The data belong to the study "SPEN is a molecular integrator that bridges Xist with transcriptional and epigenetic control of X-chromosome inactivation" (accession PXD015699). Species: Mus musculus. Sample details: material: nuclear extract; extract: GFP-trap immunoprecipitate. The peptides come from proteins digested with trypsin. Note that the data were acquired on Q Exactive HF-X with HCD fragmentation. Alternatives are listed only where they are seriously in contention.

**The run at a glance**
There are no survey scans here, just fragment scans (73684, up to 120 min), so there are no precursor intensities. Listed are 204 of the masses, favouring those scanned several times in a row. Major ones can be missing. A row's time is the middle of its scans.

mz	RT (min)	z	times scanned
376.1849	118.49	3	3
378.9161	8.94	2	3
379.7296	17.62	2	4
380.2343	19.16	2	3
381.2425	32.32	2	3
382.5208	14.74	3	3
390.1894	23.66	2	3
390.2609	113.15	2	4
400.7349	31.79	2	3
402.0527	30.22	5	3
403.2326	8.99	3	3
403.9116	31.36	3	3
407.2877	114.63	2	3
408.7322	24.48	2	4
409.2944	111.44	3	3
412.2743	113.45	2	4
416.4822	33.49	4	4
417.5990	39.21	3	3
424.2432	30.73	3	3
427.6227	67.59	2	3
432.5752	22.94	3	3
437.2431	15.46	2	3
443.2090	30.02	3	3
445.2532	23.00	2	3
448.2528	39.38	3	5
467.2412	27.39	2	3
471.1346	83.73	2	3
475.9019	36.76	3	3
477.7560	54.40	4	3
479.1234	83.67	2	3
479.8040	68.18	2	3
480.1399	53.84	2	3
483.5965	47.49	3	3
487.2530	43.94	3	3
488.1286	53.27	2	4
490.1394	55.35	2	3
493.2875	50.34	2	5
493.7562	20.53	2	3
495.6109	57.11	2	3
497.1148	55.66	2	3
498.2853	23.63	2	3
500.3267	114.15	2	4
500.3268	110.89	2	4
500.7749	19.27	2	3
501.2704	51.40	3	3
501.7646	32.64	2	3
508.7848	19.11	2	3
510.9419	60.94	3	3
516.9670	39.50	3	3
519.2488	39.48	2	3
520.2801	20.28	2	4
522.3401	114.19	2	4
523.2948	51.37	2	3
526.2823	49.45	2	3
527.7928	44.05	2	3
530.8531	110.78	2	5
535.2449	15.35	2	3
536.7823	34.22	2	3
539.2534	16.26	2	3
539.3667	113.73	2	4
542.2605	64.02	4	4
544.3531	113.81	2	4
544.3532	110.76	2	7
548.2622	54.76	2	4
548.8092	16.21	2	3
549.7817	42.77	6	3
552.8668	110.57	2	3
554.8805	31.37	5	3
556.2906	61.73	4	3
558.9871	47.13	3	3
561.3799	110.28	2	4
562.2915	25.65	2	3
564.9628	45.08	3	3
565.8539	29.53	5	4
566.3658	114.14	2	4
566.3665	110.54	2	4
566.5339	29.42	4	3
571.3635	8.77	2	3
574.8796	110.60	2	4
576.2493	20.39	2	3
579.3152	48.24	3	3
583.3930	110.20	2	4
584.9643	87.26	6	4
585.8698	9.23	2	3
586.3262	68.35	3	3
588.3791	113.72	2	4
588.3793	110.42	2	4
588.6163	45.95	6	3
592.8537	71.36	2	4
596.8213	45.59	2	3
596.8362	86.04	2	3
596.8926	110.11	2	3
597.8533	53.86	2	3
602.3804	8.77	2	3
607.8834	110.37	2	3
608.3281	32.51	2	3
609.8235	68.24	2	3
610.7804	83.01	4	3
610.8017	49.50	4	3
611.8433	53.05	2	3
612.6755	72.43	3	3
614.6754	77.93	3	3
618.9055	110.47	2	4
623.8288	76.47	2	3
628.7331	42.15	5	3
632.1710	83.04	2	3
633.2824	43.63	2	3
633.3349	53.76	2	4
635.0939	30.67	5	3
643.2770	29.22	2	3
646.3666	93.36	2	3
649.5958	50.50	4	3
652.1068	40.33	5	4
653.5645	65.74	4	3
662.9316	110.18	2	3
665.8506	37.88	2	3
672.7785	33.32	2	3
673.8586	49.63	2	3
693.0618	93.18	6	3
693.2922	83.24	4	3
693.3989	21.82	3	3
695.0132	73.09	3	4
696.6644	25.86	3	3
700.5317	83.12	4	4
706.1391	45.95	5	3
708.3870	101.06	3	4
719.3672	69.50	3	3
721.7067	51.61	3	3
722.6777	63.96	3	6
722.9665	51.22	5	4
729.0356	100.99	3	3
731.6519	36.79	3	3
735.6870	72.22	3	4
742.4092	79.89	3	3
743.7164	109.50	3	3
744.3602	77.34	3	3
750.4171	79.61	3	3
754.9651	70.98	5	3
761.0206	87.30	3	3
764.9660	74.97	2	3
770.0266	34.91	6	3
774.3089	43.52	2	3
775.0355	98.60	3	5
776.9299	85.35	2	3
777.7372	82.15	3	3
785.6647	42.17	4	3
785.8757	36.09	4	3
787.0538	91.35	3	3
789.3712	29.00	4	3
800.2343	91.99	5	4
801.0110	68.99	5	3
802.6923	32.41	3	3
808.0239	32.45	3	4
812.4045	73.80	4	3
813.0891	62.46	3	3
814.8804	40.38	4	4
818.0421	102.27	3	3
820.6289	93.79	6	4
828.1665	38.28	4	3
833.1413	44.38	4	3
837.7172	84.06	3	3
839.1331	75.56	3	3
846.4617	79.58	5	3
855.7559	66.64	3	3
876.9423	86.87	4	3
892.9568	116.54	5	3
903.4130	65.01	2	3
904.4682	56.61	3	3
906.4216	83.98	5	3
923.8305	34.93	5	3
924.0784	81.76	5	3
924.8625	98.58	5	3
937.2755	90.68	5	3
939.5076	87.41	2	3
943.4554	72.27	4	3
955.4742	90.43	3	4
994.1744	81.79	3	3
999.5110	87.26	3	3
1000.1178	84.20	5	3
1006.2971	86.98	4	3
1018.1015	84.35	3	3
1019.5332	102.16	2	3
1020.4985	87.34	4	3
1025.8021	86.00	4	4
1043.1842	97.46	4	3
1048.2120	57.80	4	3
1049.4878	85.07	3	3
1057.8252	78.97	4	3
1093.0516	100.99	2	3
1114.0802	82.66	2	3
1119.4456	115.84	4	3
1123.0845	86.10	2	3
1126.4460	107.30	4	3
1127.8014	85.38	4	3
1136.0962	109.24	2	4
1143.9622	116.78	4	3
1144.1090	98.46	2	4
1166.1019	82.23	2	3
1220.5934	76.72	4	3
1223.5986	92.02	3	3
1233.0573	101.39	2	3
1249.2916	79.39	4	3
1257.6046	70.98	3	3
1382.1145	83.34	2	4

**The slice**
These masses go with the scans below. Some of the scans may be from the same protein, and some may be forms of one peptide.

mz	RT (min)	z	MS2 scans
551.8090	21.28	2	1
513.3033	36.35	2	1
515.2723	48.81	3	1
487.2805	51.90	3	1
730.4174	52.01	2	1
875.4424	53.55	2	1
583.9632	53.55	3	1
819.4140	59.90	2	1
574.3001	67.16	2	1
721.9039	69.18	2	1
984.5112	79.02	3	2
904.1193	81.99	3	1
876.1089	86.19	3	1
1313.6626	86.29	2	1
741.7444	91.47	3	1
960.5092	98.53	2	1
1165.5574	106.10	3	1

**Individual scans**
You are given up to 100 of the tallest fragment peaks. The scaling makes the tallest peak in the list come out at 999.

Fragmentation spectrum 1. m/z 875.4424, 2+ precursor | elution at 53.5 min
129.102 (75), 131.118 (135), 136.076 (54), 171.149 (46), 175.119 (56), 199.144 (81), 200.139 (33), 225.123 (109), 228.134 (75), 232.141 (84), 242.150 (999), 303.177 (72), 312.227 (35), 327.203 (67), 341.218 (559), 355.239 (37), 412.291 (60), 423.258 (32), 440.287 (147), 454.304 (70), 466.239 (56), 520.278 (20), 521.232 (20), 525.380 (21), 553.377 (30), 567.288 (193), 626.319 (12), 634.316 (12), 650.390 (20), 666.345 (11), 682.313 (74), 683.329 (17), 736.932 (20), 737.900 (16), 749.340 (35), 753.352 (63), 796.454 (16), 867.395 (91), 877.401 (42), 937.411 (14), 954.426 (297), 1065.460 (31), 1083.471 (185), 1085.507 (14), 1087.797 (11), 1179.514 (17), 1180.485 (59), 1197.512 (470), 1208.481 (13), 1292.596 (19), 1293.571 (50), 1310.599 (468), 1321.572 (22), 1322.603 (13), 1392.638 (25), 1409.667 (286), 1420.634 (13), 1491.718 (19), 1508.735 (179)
Match: LQVVLNESNADTYAGR, probability 99%
Source protein: Structural maintenance of chromosomes flexible hinge domain-containing protein 1 (Smchd1, Q6P5D8)
Fragment annotation:
- Y immonium, 136.076
- VV-CO internal, 171.149
- y1, 175.119
- VV internal, 199.144
- QV-CO internal, 200.139
- b2-NH3, 225.123
- QV internal, 228.134
- y2, 232.141
- b2, 242.150
- y3, 303.177
- VVL internal, 312.227
- QVV internal, 327.203
- b3, 341.218
- a4, 412.291
- b4-NH3, 423.258
- b4, 440.287
- y4, 466.239
- y5, 567.288
- b6-NH3, 650.390
- y6, 682.313
- y7, 753.352
- b7, 796.454
- y8, 867.395
- y9, 954.426
- y10-H2O, 1065.460
- y10, 1083.471
- y11-NH3, 1180.485
- y11, 1197.512
- y12-H2O, 1292.596
- y12-NH3, 1293.571
- y12, 1310.599
- y13-NH3, 1392.638
- y13, 1409.667
- y14-NH3, 1491.718
- y14, 1508.735

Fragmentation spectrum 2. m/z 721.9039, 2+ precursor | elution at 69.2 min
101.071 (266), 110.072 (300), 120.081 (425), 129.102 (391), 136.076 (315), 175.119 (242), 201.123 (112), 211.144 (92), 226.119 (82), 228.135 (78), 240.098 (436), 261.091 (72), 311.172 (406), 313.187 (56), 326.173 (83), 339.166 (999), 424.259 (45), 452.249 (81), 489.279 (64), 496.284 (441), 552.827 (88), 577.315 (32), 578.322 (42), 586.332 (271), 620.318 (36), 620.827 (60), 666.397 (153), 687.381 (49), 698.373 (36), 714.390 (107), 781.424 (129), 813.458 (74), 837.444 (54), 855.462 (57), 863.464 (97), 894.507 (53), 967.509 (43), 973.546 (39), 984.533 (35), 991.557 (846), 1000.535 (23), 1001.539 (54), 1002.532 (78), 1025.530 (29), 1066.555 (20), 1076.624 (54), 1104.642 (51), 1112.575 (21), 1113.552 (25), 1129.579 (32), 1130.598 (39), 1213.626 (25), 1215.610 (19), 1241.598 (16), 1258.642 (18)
Match: [Gln->pyro-Glu]-QQVLPLDSIYRK, probability 99%
Source protein: Structural maintenance of chromosomes flexible hinge domain-containing protein 1 (Smchd1, Q6P5D8)
Fragment annotation:
- Q immonium, 101.071
- y1-H2O, 129.102
- Y immonium, 136.076
- SI internal, 201.123
- LP internal, 211.144
- QV internal, 228.135
- b2, 240.098
- a3, 311.172
- PLD internal, 326.173
- b3, 339.166
- a4, 424.259
- b4, 452.249
- y8²⁺, 496.284
- y9²⁺, 552.827
- y5, 666.397
- y6, 781.424
- y7, 894.507
- y8-H2O, 973.546
- y8, 991.557
- y9, 1104.642

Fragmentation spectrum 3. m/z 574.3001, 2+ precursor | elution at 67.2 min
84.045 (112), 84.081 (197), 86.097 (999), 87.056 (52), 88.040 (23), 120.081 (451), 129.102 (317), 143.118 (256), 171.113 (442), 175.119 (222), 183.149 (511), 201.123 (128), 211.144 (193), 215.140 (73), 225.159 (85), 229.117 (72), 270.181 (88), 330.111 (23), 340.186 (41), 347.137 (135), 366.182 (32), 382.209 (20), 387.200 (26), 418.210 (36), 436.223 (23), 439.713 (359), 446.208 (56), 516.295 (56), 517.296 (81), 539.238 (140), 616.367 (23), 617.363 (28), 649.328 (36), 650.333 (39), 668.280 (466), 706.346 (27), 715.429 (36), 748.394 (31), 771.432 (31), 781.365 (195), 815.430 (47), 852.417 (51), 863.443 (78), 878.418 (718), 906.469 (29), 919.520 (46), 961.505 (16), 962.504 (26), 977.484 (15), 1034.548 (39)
Match: GLVPIECFNR, probability 99%
Source protein: Structural maintenance of chromosomes flexible hinge domain-containing protein 1 (Smchd1, Q6P5D8)
Fragment annotation:
- E-H2O immonium, 84.045
- L/I immonium, 86.097
- N immonium, 87.056
- F immonium, 120.081
- a2, 143.118
- b2, 171.113
- y1, 175.119
- PI-CO internal, 183.149
- PI internal, 211.144
- b3, 270.181
- PIE internal, 340.186
- y7²⁺, 439.713
- y4, 539.238
- y5, 668.280
- y6, 781.365
- y7, 878.418
- y8, 977.484

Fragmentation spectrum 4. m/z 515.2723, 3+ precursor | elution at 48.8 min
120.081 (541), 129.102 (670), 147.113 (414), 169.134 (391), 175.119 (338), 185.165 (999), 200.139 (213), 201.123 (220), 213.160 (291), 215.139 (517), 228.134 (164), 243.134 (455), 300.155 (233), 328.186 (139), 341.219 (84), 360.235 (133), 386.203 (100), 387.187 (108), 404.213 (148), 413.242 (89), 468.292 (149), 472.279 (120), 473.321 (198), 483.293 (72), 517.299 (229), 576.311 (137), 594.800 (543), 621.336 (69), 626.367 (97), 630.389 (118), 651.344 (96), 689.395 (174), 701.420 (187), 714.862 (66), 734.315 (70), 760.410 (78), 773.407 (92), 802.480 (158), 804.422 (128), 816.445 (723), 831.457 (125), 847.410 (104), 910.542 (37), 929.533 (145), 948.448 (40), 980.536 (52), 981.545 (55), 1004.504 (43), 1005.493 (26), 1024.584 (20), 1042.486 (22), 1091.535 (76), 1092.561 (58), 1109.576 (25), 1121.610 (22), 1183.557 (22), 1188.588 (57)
Match: IEIPSCKDVSPVEK, probability 99%
Source protein: Structural maintenance of chromosomes flexible hinge domain-containing protein 1 (Smchd1, Q6P5D8)
Fragment annotation:
- y1-H2O, 129.102
- y1, 147.113
- a2, 215.139
- b2, 243.134
- b7²⁺, 386.203
- y4, 472.279
- y11²⁺, 594.800
- y12²⁺, 651.344
- y7, 773.407
- y9, 1004.504
- y10, 1091.535
- y11, 1188.588
Looks chimeric with: VLDAIIQEK (2+), giving b2 213.160, b3 328.186, y3 404.213, y4 517.299, y6 701.420, y7 816.445, y8 929.533

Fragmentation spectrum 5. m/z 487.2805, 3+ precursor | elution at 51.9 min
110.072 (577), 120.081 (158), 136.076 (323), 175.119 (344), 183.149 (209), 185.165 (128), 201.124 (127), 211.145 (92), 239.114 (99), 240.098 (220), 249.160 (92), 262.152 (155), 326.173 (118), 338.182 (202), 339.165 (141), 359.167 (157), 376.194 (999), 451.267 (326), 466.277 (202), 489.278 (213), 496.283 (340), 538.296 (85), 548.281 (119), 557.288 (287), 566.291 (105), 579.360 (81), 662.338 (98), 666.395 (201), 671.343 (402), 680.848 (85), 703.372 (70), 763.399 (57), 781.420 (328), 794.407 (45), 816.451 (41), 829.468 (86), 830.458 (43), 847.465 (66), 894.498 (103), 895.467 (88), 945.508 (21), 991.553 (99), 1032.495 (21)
Compared with scan 2, the neutral mass is about 17.03 Da heavier. Shared peaks include scan 2's y5, y6, y7, y8 and y8²⁺.
Match: QQVLPLDSIYRK, probability 99%
Source protein: Structural maintenance of chromosomes flexible hinge domain-containing protein 1 (Smchd1, Q6P5D8)
Fragment annotation:
- Y immonium, 136.076
- b2-H2O, 239.114
- b2-NH3, 240.098
- PLD internal, 326.173
- b3-H2O, 338.182
- b3-NH3, 339.165
- b4-H2O, 451.267
- y3, 466.277
- y8²⁺, 496.283
- y4, 579.360
- y5, 666.395
- y6-H2O, 763.399
- y6, 781.420
- y7, 894.498
- y8, 991.553

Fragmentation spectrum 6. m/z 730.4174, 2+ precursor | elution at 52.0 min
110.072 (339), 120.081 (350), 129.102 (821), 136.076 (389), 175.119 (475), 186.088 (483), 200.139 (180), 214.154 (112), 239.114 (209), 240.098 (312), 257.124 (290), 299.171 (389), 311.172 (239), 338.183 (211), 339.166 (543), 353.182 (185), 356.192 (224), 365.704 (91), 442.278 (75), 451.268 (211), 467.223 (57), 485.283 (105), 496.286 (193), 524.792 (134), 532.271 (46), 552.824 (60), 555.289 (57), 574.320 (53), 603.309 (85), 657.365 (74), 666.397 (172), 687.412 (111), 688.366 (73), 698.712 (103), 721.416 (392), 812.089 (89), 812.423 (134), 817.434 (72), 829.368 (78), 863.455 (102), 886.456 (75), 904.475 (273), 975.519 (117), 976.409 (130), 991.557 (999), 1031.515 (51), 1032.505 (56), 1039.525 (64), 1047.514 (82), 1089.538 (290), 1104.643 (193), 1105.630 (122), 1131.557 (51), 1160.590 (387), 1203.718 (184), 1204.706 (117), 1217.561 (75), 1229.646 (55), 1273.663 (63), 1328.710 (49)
The same neutral mass as scan 5, in a different charge state and at about the same time. The peaks in common include scan 5's y5, y8 and y8²⁺.
Match: QQVLPLDSIYRK, probability 90%
Source protein: Structural maintenance of chromosomes flexible hinge domain-containing protein 1 (Smchd1, Q6P5D8)
Fragment annotation:
- y1-H2O, 129.102
- Y immonium, 136.076
- b2-H2O, 239.114
- b2-NH3, 240.098
- b2, 257.124
- b3-H2O, 338.183
- b3-NH3, 339.166
- b3, 356.192
- b4-H2O, 451.268
- y8²⁺, 496.286
- y9²⁺, 552.824
- b11²⁺, 657.365
- y5, 666.397
- p-H2O²⁺, 721.416
- b8-H2O, 863.455
- y8, 991.557
- y9, 1104.643
- y10, 1203.718

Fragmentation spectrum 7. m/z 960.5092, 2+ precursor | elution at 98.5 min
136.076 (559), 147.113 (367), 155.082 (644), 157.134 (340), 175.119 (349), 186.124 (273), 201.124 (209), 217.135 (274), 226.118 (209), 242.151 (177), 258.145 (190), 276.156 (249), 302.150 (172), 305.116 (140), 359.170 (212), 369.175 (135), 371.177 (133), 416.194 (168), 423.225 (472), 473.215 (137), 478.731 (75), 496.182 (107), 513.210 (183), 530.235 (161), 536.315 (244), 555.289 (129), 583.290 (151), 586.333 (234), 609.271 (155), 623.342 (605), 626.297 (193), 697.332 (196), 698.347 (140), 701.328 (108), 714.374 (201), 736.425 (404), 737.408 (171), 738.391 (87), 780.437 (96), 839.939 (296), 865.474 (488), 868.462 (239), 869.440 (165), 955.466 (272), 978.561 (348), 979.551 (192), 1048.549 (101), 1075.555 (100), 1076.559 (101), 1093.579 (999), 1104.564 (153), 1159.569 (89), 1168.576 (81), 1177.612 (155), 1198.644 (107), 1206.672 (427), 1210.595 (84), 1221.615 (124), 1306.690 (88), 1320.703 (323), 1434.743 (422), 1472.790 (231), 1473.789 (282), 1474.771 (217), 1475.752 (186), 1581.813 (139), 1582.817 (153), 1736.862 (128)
Match: AIGPFNNIDIEISLFEK, probability 99%
Source protein: Structural maintenance of chromosomes flexible hinge domain-containing protein 1 (Smchd1, Q6P5D8)
Fragment annotation:
- y1, 147.113
- GP internal, 155.082
- a2, 157.134
- IS internal, 201.124
- b3, 242.151
- y2-H2O, 258.145
- y2, 276.156
- GPF internal, 302.150
- PFN internal, 359.170
- GPFN internal, 416.194
- y3, 423.225
- PFNN internal, 473.215
- y4, 536.315
- b6-NH3, 583.290
- y5, 623.342
- b7-NH3, 697.332
- PFNNID internal, 701.328
- y6, 736.425
- y14²⁺, 839.939
- y7, 865.474
- y15²⁺, 868.462
- y8, 978.561
- y9-H2O, 1075.555
- y9-NH3, 1076.559
- y9, 1093.579
- y10, 1206.672
- y11, 1320.703
- y12, 1434.743
- y13, 1581.813
- y13 M+1, 1582.817

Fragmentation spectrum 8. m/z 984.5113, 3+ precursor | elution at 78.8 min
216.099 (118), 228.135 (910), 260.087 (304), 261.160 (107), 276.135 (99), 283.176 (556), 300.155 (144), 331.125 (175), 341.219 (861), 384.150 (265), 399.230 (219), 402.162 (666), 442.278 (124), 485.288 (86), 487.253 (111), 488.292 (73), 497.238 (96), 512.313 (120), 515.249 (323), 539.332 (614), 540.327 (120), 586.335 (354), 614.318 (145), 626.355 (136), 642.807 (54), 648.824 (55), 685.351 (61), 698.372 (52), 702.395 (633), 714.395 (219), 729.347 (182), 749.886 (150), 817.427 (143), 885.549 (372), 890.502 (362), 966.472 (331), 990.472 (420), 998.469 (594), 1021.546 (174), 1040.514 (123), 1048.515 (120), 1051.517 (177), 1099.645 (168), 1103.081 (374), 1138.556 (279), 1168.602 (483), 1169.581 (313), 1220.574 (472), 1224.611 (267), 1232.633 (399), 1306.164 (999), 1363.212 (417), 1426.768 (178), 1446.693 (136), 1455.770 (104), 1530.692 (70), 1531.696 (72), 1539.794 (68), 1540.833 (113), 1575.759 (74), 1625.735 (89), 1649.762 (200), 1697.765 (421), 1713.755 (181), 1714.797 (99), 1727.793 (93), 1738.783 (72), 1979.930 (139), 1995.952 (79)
Match: NLIFQMYDEGEREINITPSLAEKIK, probability 90%
Source protein: Structural maintenance of chromosomes flexible hinge domain-containing protein 1 (Smchd1, Q6P5D8)
Fragment annotation:
- b2, 228.135
- b3, 341.219
- y9-NH3²⁺, 485.288
- b4, 488.292
- PSLAEK internal, 626.355
- y8, 885.549
- y16-H2O²⁺, 890.502
- y18²⁺, 1021.546
- y19²⁺, 1103.081
- y20²⁺, 1168.602
- y21²⁺, 1232.633
- y22²⁺, 1306.164
- b13, 1625.735
Looks chimeric with: SGDAAIVDM[Oxidation]VPGKPMCVESFSDYPPLGR (3+), giving b3 260.087, b4 331.125, b5 402.162, y4 442.278, b6 515.249, y5 539.332, b7 614.318, y6 702.395, b8 729.347, y7 817.427, y10 1138.556, y15 1697.765

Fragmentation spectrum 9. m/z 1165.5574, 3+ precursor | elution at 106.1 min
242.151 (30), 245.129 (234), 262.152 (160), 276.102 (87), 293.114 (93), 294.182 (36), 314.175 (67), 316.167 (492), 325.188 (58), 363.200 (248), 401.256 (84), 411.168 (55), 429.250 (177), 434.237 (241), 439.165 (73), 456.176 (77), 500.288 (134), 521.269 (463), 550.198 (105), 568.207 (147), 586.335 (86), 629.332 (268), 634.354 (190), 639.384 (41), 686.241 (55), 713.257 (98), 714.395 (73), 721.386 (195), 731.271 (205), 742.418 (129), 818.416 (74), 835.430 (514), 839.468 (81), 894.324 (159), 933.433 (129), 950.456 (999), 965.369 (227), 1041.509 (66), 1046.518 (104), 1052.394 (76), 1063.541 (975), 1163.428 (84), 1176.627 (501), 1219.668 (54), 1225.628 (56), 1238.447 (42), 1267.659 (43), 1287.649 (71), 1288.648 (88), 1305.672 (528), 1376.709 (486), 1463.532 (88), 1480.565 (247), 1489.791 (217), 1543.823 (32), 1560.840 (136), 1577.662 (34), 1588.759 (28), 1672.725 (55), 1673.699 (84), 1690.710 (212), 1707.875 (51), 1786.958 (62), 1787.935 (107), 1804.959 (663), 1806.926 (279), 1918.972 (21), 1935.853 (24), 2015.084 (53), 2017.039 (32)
Match: SGMYEYYASEGQNPLPFALAELIDNSLSATSR, probability 99%
Source protein: Structural maintenance of chromosomes flexible hinge domain-containing protein 1 (Smchd1, Q6P5D8)
Fragment annotation:
- PF internal, 245.129
- y2, 262.152
- b3, 276.102
- YE internal, 293.114
- PFA internal, 316.167
- NPL internal, 325.188
- y3, 363.200
- a4, 411.168
- LPFA internal, 429.250
- y4, 434.237
- b4, 439.165
- YEY internal, 456.176
- PFALA internal, 500.288
- y5, 521.269
- b5-H2O, 550.198
- b5, 568.207
- PFALAE internal, 629.332
- y6, 634.354
- PLPFAL internal, 639.384
- b6-H2O, 713.257
- y7, 721.386
- b6, 731.271
- y8, 835.430
- y9-NH3, 933.433
- y9, 950.456
- b8, 965.369
- y10-NH3, 1046.518
- y10, 1063.541
- b10-H2O, 1163.428
- y11, 1176.627
- y12-H2O, 1287.649
- y12-NH3, 1288.648
- y12, 1305.672
- y13, 1376.709
- b13, 1480.565
- y14, 1489.791
- y15, 1560.840
- b15, 1690.710
- y17-NH3, 1787.935
- y17, 1804.959
- y19, 2015.084

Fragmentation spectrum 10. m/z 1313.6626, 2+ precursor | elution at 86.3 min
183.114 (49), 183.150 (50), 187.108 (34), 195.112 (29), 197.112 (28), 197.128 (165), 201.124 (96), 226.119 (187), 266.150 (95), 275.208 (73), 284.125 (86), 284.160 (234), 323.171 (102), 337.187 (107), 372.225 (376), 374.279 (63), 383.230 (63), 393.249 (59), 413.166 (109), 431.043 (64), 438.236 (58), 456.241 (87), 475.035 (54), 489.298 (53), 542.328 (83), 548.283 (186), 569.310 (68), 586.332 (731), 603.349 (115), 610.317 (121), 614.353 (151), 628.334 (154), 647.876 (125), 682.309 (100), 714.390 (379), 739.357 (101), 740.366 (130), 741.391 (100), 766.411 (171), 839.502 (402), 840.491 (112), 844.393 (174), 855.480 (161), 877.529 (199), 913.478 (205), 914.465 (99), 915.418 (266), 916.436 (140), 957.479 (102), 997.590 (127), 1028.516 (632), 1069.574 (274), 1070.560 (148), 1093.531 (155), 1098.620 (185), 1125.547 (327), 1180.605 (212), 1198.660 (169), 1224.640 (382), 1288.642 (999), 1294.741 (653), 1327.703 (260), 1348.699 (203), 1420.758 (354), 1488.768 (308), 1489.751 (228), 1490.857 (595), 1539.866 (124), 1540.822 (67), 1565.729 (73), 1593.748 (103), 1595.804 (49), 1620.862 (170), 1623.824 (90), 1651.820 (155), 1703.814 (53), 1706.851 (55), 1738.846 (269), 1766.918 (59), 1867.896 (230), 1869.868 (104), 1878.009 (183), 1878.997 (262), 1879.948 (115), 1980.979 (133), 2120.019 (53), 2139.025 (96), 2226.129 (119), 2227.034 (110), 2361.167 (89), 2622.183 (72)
Match: LSTVSGTLESYSLPFMFYNDVKK, probability 99%
Source protein: Structural maintenance of chromosomes flexible hinge domain-containing protein 1 (Smchd1, Q6P5D8)
Fragment annotation:
- b2-H2O, 183.114
- b2, 201.124
- y2, 275.208
- b3-H2O, 284.160
- y3, 374.279
- b4-H2O, 383.230
- y5, 603.349
- b7-H2O, 628.334
- y6, 766.411
- y7, 913.478
- y10, 1288.642
- y12, 1488.768
- y13, 1651.820
- y14, 1738.846
- y15, 1867.896
- y16, 1980.979
- b19-H2O, 2120.019

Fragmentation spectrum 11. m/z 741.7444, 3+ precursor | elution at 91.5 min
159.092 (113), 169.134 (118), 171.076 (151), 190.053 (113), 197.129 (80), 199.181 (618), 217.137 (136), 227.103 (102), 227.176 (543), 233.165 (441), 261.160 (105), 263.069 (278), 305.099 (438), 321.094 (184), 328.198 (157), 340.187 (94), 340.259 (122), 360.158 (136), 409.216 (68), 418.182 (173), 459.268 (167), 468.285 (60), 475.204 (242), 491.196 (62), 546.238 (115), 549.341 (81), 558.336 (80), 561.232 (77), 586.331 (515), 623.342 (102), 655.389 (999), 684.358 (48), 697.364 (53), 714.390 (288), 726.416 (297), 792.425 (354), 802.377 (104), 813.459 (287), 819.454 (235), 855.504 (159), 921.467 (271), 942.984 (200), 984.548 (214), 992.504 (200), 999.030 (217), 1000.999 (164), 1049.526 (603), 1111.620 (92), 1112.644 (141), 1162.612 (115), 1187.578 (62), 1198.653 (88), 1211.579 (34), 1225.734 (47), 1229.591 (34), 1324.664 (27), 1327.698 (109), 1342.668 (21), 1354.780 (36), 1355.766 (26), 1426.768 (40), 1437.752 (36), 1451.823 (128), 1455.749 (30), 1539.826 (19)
Match: LLLMDWPELKESIPVINGR, probability 99%
Source protein: Structural maintenance of chromosomes flexible hinge domain-containing protein 1 (Smchd1, Q6P5D8)
Fragment annotation:
- W immonium, 159.092
- PV-CO internal, 169.134
- PV internal, 197.129
- a2, 199.181
- PE internal, 227.103
- b2, 227.176
- y6²⁺, 328.198
- PEL internal, 340.187
- b3, 340.259
- LMD internal, 360.158
- y4, 459.268
- PELK internal, 468.285
- LMDW internal, 546.238
- y5, 558.336
- b5, 586.331
- y6, 655.389
- PELKES internal, 684.358
- y13²⁺, 726.416
- y14²⁺, 819.454
- y8, 855.504
- y9, 984.548
- y17²⁺, 999.030
- y10, 1112.644
- y11, 1225.734
- y12, 1354.780
- b12-H2O, 1437.752
- y13, 1451.823
- b12, 1455.749

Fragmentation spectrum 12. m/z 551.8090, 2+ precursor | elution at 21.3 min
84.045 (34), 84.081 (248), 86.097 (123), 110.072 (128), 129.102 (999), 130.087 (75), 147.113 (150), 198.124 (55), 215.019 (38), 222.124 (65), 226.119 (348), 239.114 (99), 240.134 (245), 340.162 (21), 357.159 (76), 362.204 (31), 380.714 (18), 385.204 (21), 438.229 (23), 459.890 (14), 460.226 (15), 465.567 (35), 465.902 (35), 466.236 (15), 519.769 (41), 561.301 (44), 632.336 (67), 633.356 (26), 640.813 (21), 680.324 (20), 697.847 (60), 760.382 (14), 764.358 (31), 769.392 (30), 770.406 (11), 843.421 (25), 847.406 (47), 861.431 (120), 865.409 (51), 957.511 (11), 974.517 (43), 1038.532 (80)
Match: KITEQNELK, probability 99%
Source protein: Structural maintenance of chromosomes flexible hinge domain-containing protein 1 (Smchd1, Q6P5D8)
Fragment annotation:
- E-H2O immonium, 84.045
- K-NH3 immonium, 84.081
- L/I immonium, 86.097
- y1-H2O, 129.102
- y1-NH3, 130.087
- y1, 147.113
- y6, 760.382
- b7, 843.421
- y7, 861.431
- y8, 974.517
Looks chimeric with: EKPQMPTAHAAQSQK (3+), giving y3 362.204, y5 561.301, y6 632.336, y7 769.392, y10 1038.532

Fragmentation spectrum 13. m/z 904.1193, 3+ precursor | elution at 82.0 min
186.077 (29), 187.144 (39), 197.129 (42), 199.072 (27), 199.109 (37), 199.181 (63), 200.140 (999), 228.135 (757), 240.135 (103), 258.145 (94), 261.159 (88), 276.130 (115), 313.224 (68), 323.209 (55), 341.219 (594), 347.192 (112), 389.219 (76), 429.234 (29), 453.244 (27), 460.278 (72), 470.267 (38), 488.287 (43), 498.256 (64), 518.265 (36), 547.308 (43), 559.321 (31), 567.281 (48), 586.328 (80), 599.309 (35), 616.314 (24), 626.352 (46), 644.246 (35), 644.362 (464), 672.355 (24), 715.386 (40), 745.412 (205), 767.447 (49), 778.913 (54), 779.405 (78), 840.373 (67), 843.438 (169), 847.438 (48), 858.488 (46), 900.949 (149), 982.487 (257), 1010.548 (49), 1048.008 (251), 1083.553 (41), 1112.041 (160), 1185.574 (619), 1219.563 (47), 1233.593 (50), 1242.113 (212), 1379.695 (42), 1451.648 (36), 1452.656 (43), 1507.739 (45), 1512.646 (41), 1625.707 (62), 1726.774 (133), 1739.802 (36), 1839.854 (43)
Against scan 8, this peptide measures about 241.18 Da lighter. The peaks in common include that scan's b2, b3, b4 and b13. Moved by the same mass, divided by the ion's charge: scan 8's y8 to 644.362 (y6 here), y18²⁺ to 900.949 (y16²⁺ here), y19²⁺ to 982.487 (y17²⁺ here), y20²⁺ to 1048.008 (y18²⁺ here), y21²⁺ to 1112.041 (y19²⁺ here).
Match: NLIFQMYDEGEREINITPSLAEK, probability 99%
Source protein: Structural maintenance of chromosomes flexible hinge domain-containing protein 1 (Smchd1, Q6P5D8)
Fragment annotation:
- TP internal, 199.109
- a2, 200.140
- b2, 228.135
- y2-H2O, 258.145
- IF internal, 261.159
- a3, 313.224
- b3-H2O, 323.209
- b3, 341.219
- y3, 347.192
- IFQ internal, 389.219
- y4, 460.278
- b4, 488.287
- PSLAE internal, 498.256
- y5, 547.308
- b5-NH3, 599.309
- y6-H2O, 626.352
- y6, 644.362
- y7, 745.412
- y14²⁺, 778.913
- y15²⁺, 843.438
- y8, 858.488
- y16²⁺, 900.949
- y17²⁺, 982.487
- y18²⁺, 1048.008
- y19²⁺, 1112.041
- y20²⁺, 1185.574
- y21-NH3²⁺, 1233.593
- y21²⁺, 1242.113
- b13, 1625.707

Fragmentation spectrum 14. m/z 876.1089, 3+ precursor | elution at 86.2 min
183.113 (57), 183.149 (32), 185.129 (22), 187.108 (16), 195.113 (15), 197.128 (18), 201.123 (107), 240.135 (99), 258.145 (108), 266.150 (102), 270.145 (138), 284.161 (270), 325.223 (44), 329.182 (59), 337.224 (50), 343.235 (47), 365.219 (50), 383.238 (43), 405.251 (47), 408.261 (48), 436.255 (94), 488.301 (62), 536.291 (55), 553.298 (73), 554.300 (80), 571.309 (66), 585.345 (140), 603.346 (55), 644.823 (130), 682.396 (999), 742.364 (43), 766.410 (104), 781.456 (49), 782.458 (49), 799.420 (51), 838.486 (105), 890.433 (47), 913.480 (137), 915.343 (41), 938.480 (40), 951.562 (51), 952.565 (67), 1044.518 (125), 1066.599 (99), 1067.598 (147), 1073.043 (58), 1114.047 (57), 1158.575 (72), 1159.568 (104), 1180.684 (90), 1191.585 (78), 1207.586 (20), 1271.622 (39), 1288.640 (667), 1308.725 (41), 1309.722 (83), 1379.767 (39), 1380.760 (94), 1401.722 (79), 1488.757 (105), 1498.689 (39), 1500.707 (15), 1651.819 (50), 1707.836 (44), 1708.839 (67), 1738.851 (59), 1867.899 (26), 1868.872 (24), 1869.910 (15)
Same neutral mass as scan 10, in a different charge state and at about the same time. Shared peaks include that scan's y5, y6, y7, y10, y12, y13, y14 and y15.
Match: LSTVSGTLESYSLPFMFYNDVKK, probability 99%
Source protein: Structural maintenance of chromosomes flexible hinge domain-containing protein 1 (Smchd1, Q6P5D8)
Fragment annotation:
- b2-H2O, 183.113
- b2, 201.123
- b3-H2O, 284.161
- y5, 603.346
- y10²⁺, 644.823
- y6, 766.410
- y7, 913.480
- y8, 1044.518
- y9, 1191.585
- b12-H2O, 1207.586
- y10-NH3, 1271.622
- y10, 1288.640
- y11, 1401.722
- y12, 1488.757
- y13, 1651.819
- y14, 1738.851
- y15, 1867.899
Looks chimeric with: LGSIAEIDLGVPPPIMK (2+), giving b3 258.145, b6 571.309, y5 585.345, y6 682.396, b8 799.420, y8 838.486, y10 1066.599, y12 1308.725, y13 1379.767

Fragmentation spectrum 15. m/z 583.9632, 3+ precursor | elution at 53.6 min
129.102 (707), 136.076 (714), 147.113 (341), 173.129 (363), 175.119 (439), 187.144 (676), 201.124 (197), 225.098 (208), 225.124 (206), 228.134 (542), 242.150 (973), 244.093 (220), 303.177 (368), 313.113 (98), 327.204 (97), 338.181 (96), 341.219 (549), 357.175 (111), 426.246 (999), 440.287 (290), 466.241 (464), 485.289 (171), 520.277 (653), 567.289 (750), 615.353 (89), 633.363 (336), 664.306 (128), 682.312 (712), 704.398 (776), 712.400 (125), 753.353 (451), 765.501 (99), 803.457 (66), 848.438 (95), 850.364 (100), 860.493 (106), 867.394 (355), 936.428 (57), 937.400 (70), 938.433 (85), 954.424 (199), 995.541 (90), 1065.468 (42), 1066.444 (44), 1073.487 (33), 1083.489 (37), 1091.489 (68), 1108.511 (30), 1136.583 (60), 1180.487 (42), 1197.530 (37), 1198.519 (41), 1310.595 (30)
Same neutral mass as scan 1, in a different charge state and at about the same time. Recurring here: that scan's y3, y4, y5, y6, y7, y8, y9 and y12.
Match: LQVVLNESNADTYAGR, probability 99%
Source protein: Structural maintenance of chromosomes flexible hinge domain-containing protein 1 (Smchd1, Q6P5D8)
Fragment annotation:
- Y immonium, 136.076
- y1, 175.119
- b2-NH3, 225.124
- QV internal, 228.134
- b2, 242.150
- NE internal, 244.093
- y3, 303.177
- QVV internal, 327.204
- b3, 341.219
- LNE internal, 357.175
- b4, 440.287
- y4, 466.241
- y5, 567.289
- y6-H2O, 664.306
- y6, 682.312
- y7, 753.353
- y8-NH3, 850.364
- y8, 867.394
- y9-H2O, 936.428
- y9-NH3, 937.400
- y9, 954.424
- y10-H2O, 1065.468
- y10-NH3, 1066.444
- y11-NH3, 1180.487
- y12, 1310.595

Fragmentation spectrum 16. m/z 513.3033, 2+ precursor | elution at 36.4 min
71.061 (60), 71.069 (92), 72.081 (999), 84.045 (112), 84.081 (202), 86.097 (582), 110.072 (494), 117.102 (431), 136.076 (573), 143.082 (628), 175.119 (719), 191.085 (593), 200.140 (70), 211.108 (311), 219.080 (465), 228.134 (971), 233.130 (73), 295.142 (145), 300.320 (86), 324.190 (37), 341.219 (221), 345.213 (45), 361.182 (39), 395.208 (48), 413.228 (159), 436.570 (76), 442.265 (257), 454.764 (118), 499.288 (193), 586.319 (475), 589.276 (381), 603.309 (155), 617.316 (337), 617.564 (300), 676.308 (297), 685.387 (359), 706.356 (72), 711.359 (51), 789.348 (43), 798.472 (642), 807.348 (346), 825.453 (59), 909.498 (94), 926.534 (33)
Match: VQLVSGPPTK, probability 99%
Source protein: Structural maintenance of chromosomes flexible hinge domain-containing protein 1 (Smchd1, Q6P5D8)
Fragment annotation:
- V immonium, 72.081
- Q-NH3 immonium, 84.045
- K-NH3 immonium, 84.081
- L/I immonium, 86.097
- a2, 200.140
- b2-NH3, 211.108
- b2, 228.134
- b3-NH3, 324.190
- b3, 341.219
- y3, 345.213
- y4, 442.265
- y9-H2O²⁺, 454.764
- y5, 499.288
- y6, 586.319
- y7, 685.387
- y8, 798.472
- y9-NH3, 909.498
- y9, 926.534

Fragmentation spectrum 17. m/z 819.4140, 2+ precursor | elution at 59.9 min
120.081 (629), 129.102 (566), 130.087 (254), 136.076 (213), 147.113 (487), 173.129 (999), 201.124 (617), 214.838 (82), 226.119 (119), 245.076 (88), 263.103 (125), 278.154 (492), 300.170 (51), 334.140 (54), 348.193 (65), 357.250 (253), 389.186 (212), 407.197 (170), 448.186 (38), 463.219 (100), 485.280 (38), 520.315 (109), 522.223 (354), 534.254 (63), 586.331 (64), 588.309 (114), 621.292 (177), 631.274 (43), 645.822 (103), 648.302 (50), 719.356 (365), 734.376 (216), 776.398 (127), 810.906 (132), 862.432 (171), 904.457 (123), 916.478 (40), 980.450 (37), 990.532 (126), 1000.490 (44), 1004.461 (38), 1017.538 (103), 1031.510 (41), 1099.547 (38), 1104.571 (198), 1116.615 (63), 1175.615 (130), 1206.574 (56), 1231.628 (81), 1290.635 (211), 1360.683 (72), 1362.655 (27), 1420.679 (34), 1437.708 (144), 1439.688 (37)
Match: SLFDANKQLVDEMK, probability 99%
Source protein: Structural maintenance of chromosomes flexible hinge domain-containing protein 1 (Smchd1, Q6P5D8)
Fragment annotation:
- F immonium, 120.081
- y1-H2O, 129.102
- y1-NH3, 130.087
- y1, 147.113
- a2, 173.129
- b2, 201.124
- DE internal, 245.076
- FD internal, 263.103
- y2, 278.154
- FDA internal, 334.140
- b3, 348.193
- y3-H2O, 389.186
- y3, 407.197
- FDAN internal, 448.186
- b4, 463.219
- y4, 522.223
- b5, 534.254
- y10²⁺, 588.309
- y5, 621.292
- b6-NH3, 631.274
- y11²⁺, 645.822
- b6, 648.302
- y12²⁺, 719.356
- y6, 734.376
- b7, 776.398
- p-NH3²⁺, 810.906
- y7, 862.432
- b8, 904.457
- y8, 990.532
- b9, 1017.538
- y9, 1104.571
- b10, 1116.615
- y10, 1175.615
- b11, 1231.628
- y11, 1290.635
- b12, 1360.683
- y12-NH3, 1420.679
- y12, 1437.708

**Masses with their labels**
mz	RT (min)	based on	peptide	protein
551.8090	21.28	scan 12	KITEQNELK	Smchd1
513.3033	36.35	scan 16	VQLVSGPPTK	Smchd1
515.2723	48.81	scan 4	IEIPSCKDVSPVEK	Smchd1
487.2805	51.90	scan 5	QQVLPLDSIYRK	Smchd1
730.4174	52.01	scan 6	QQVLPLDSIYRK	Smchd1
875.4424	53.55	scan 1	LQVVLNESNADTYAGR	Smchd1
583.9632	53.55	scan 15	LQVVLNESNADTYAGR	Smchd1
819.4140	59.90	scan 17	SLFDANKQLVDEMK	Smchd1
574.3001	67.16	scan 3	GLVPIECFNR	Smchd1
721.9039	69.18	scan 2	[Gln->pyro-Glu]-QQVLPLDSIYRK	Smchd1
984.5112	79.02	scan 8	NLIFQMYDEGEREINITPSLAEKIK	Smchd1
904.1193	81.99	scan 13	NLIFQMYDEGEREINITPSLAEK	Smchd1
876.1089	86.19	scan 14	LSTVSGTLESYSLPFMFYNDVKK	Smchd1
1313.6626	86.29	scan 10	LSTVSGTLESYSLPFMFYNDVKK	Smchd1
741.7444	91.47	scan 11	LLLMDWPELKESIPVINGR	Smchd1
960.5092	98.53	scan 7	AIGPFNNIDIEISLFEK	Smchd1
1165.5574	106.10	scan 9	SGMYEYYASEGQNPLPFALAELIDNSLSATSR	Smchd1

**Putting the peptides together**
- Scans 1, 2, 3, 4, 5, 6, 7, 8, 9, 10, 11, 12, 13, 14, 15, 16 and 17: 13 peptides of Structural maintenance of chromosomes flexible hinge domain-containing protein 1 (Smchd1, Q6P5D8). These scans cover residues 127-158, 367-383, 499-508, 792-807, 1014-1027, 1069-1093, 1248-1276, 1598-1620, 1643-1656, 1696-1704 and 1772-1783 of its 2007 residues.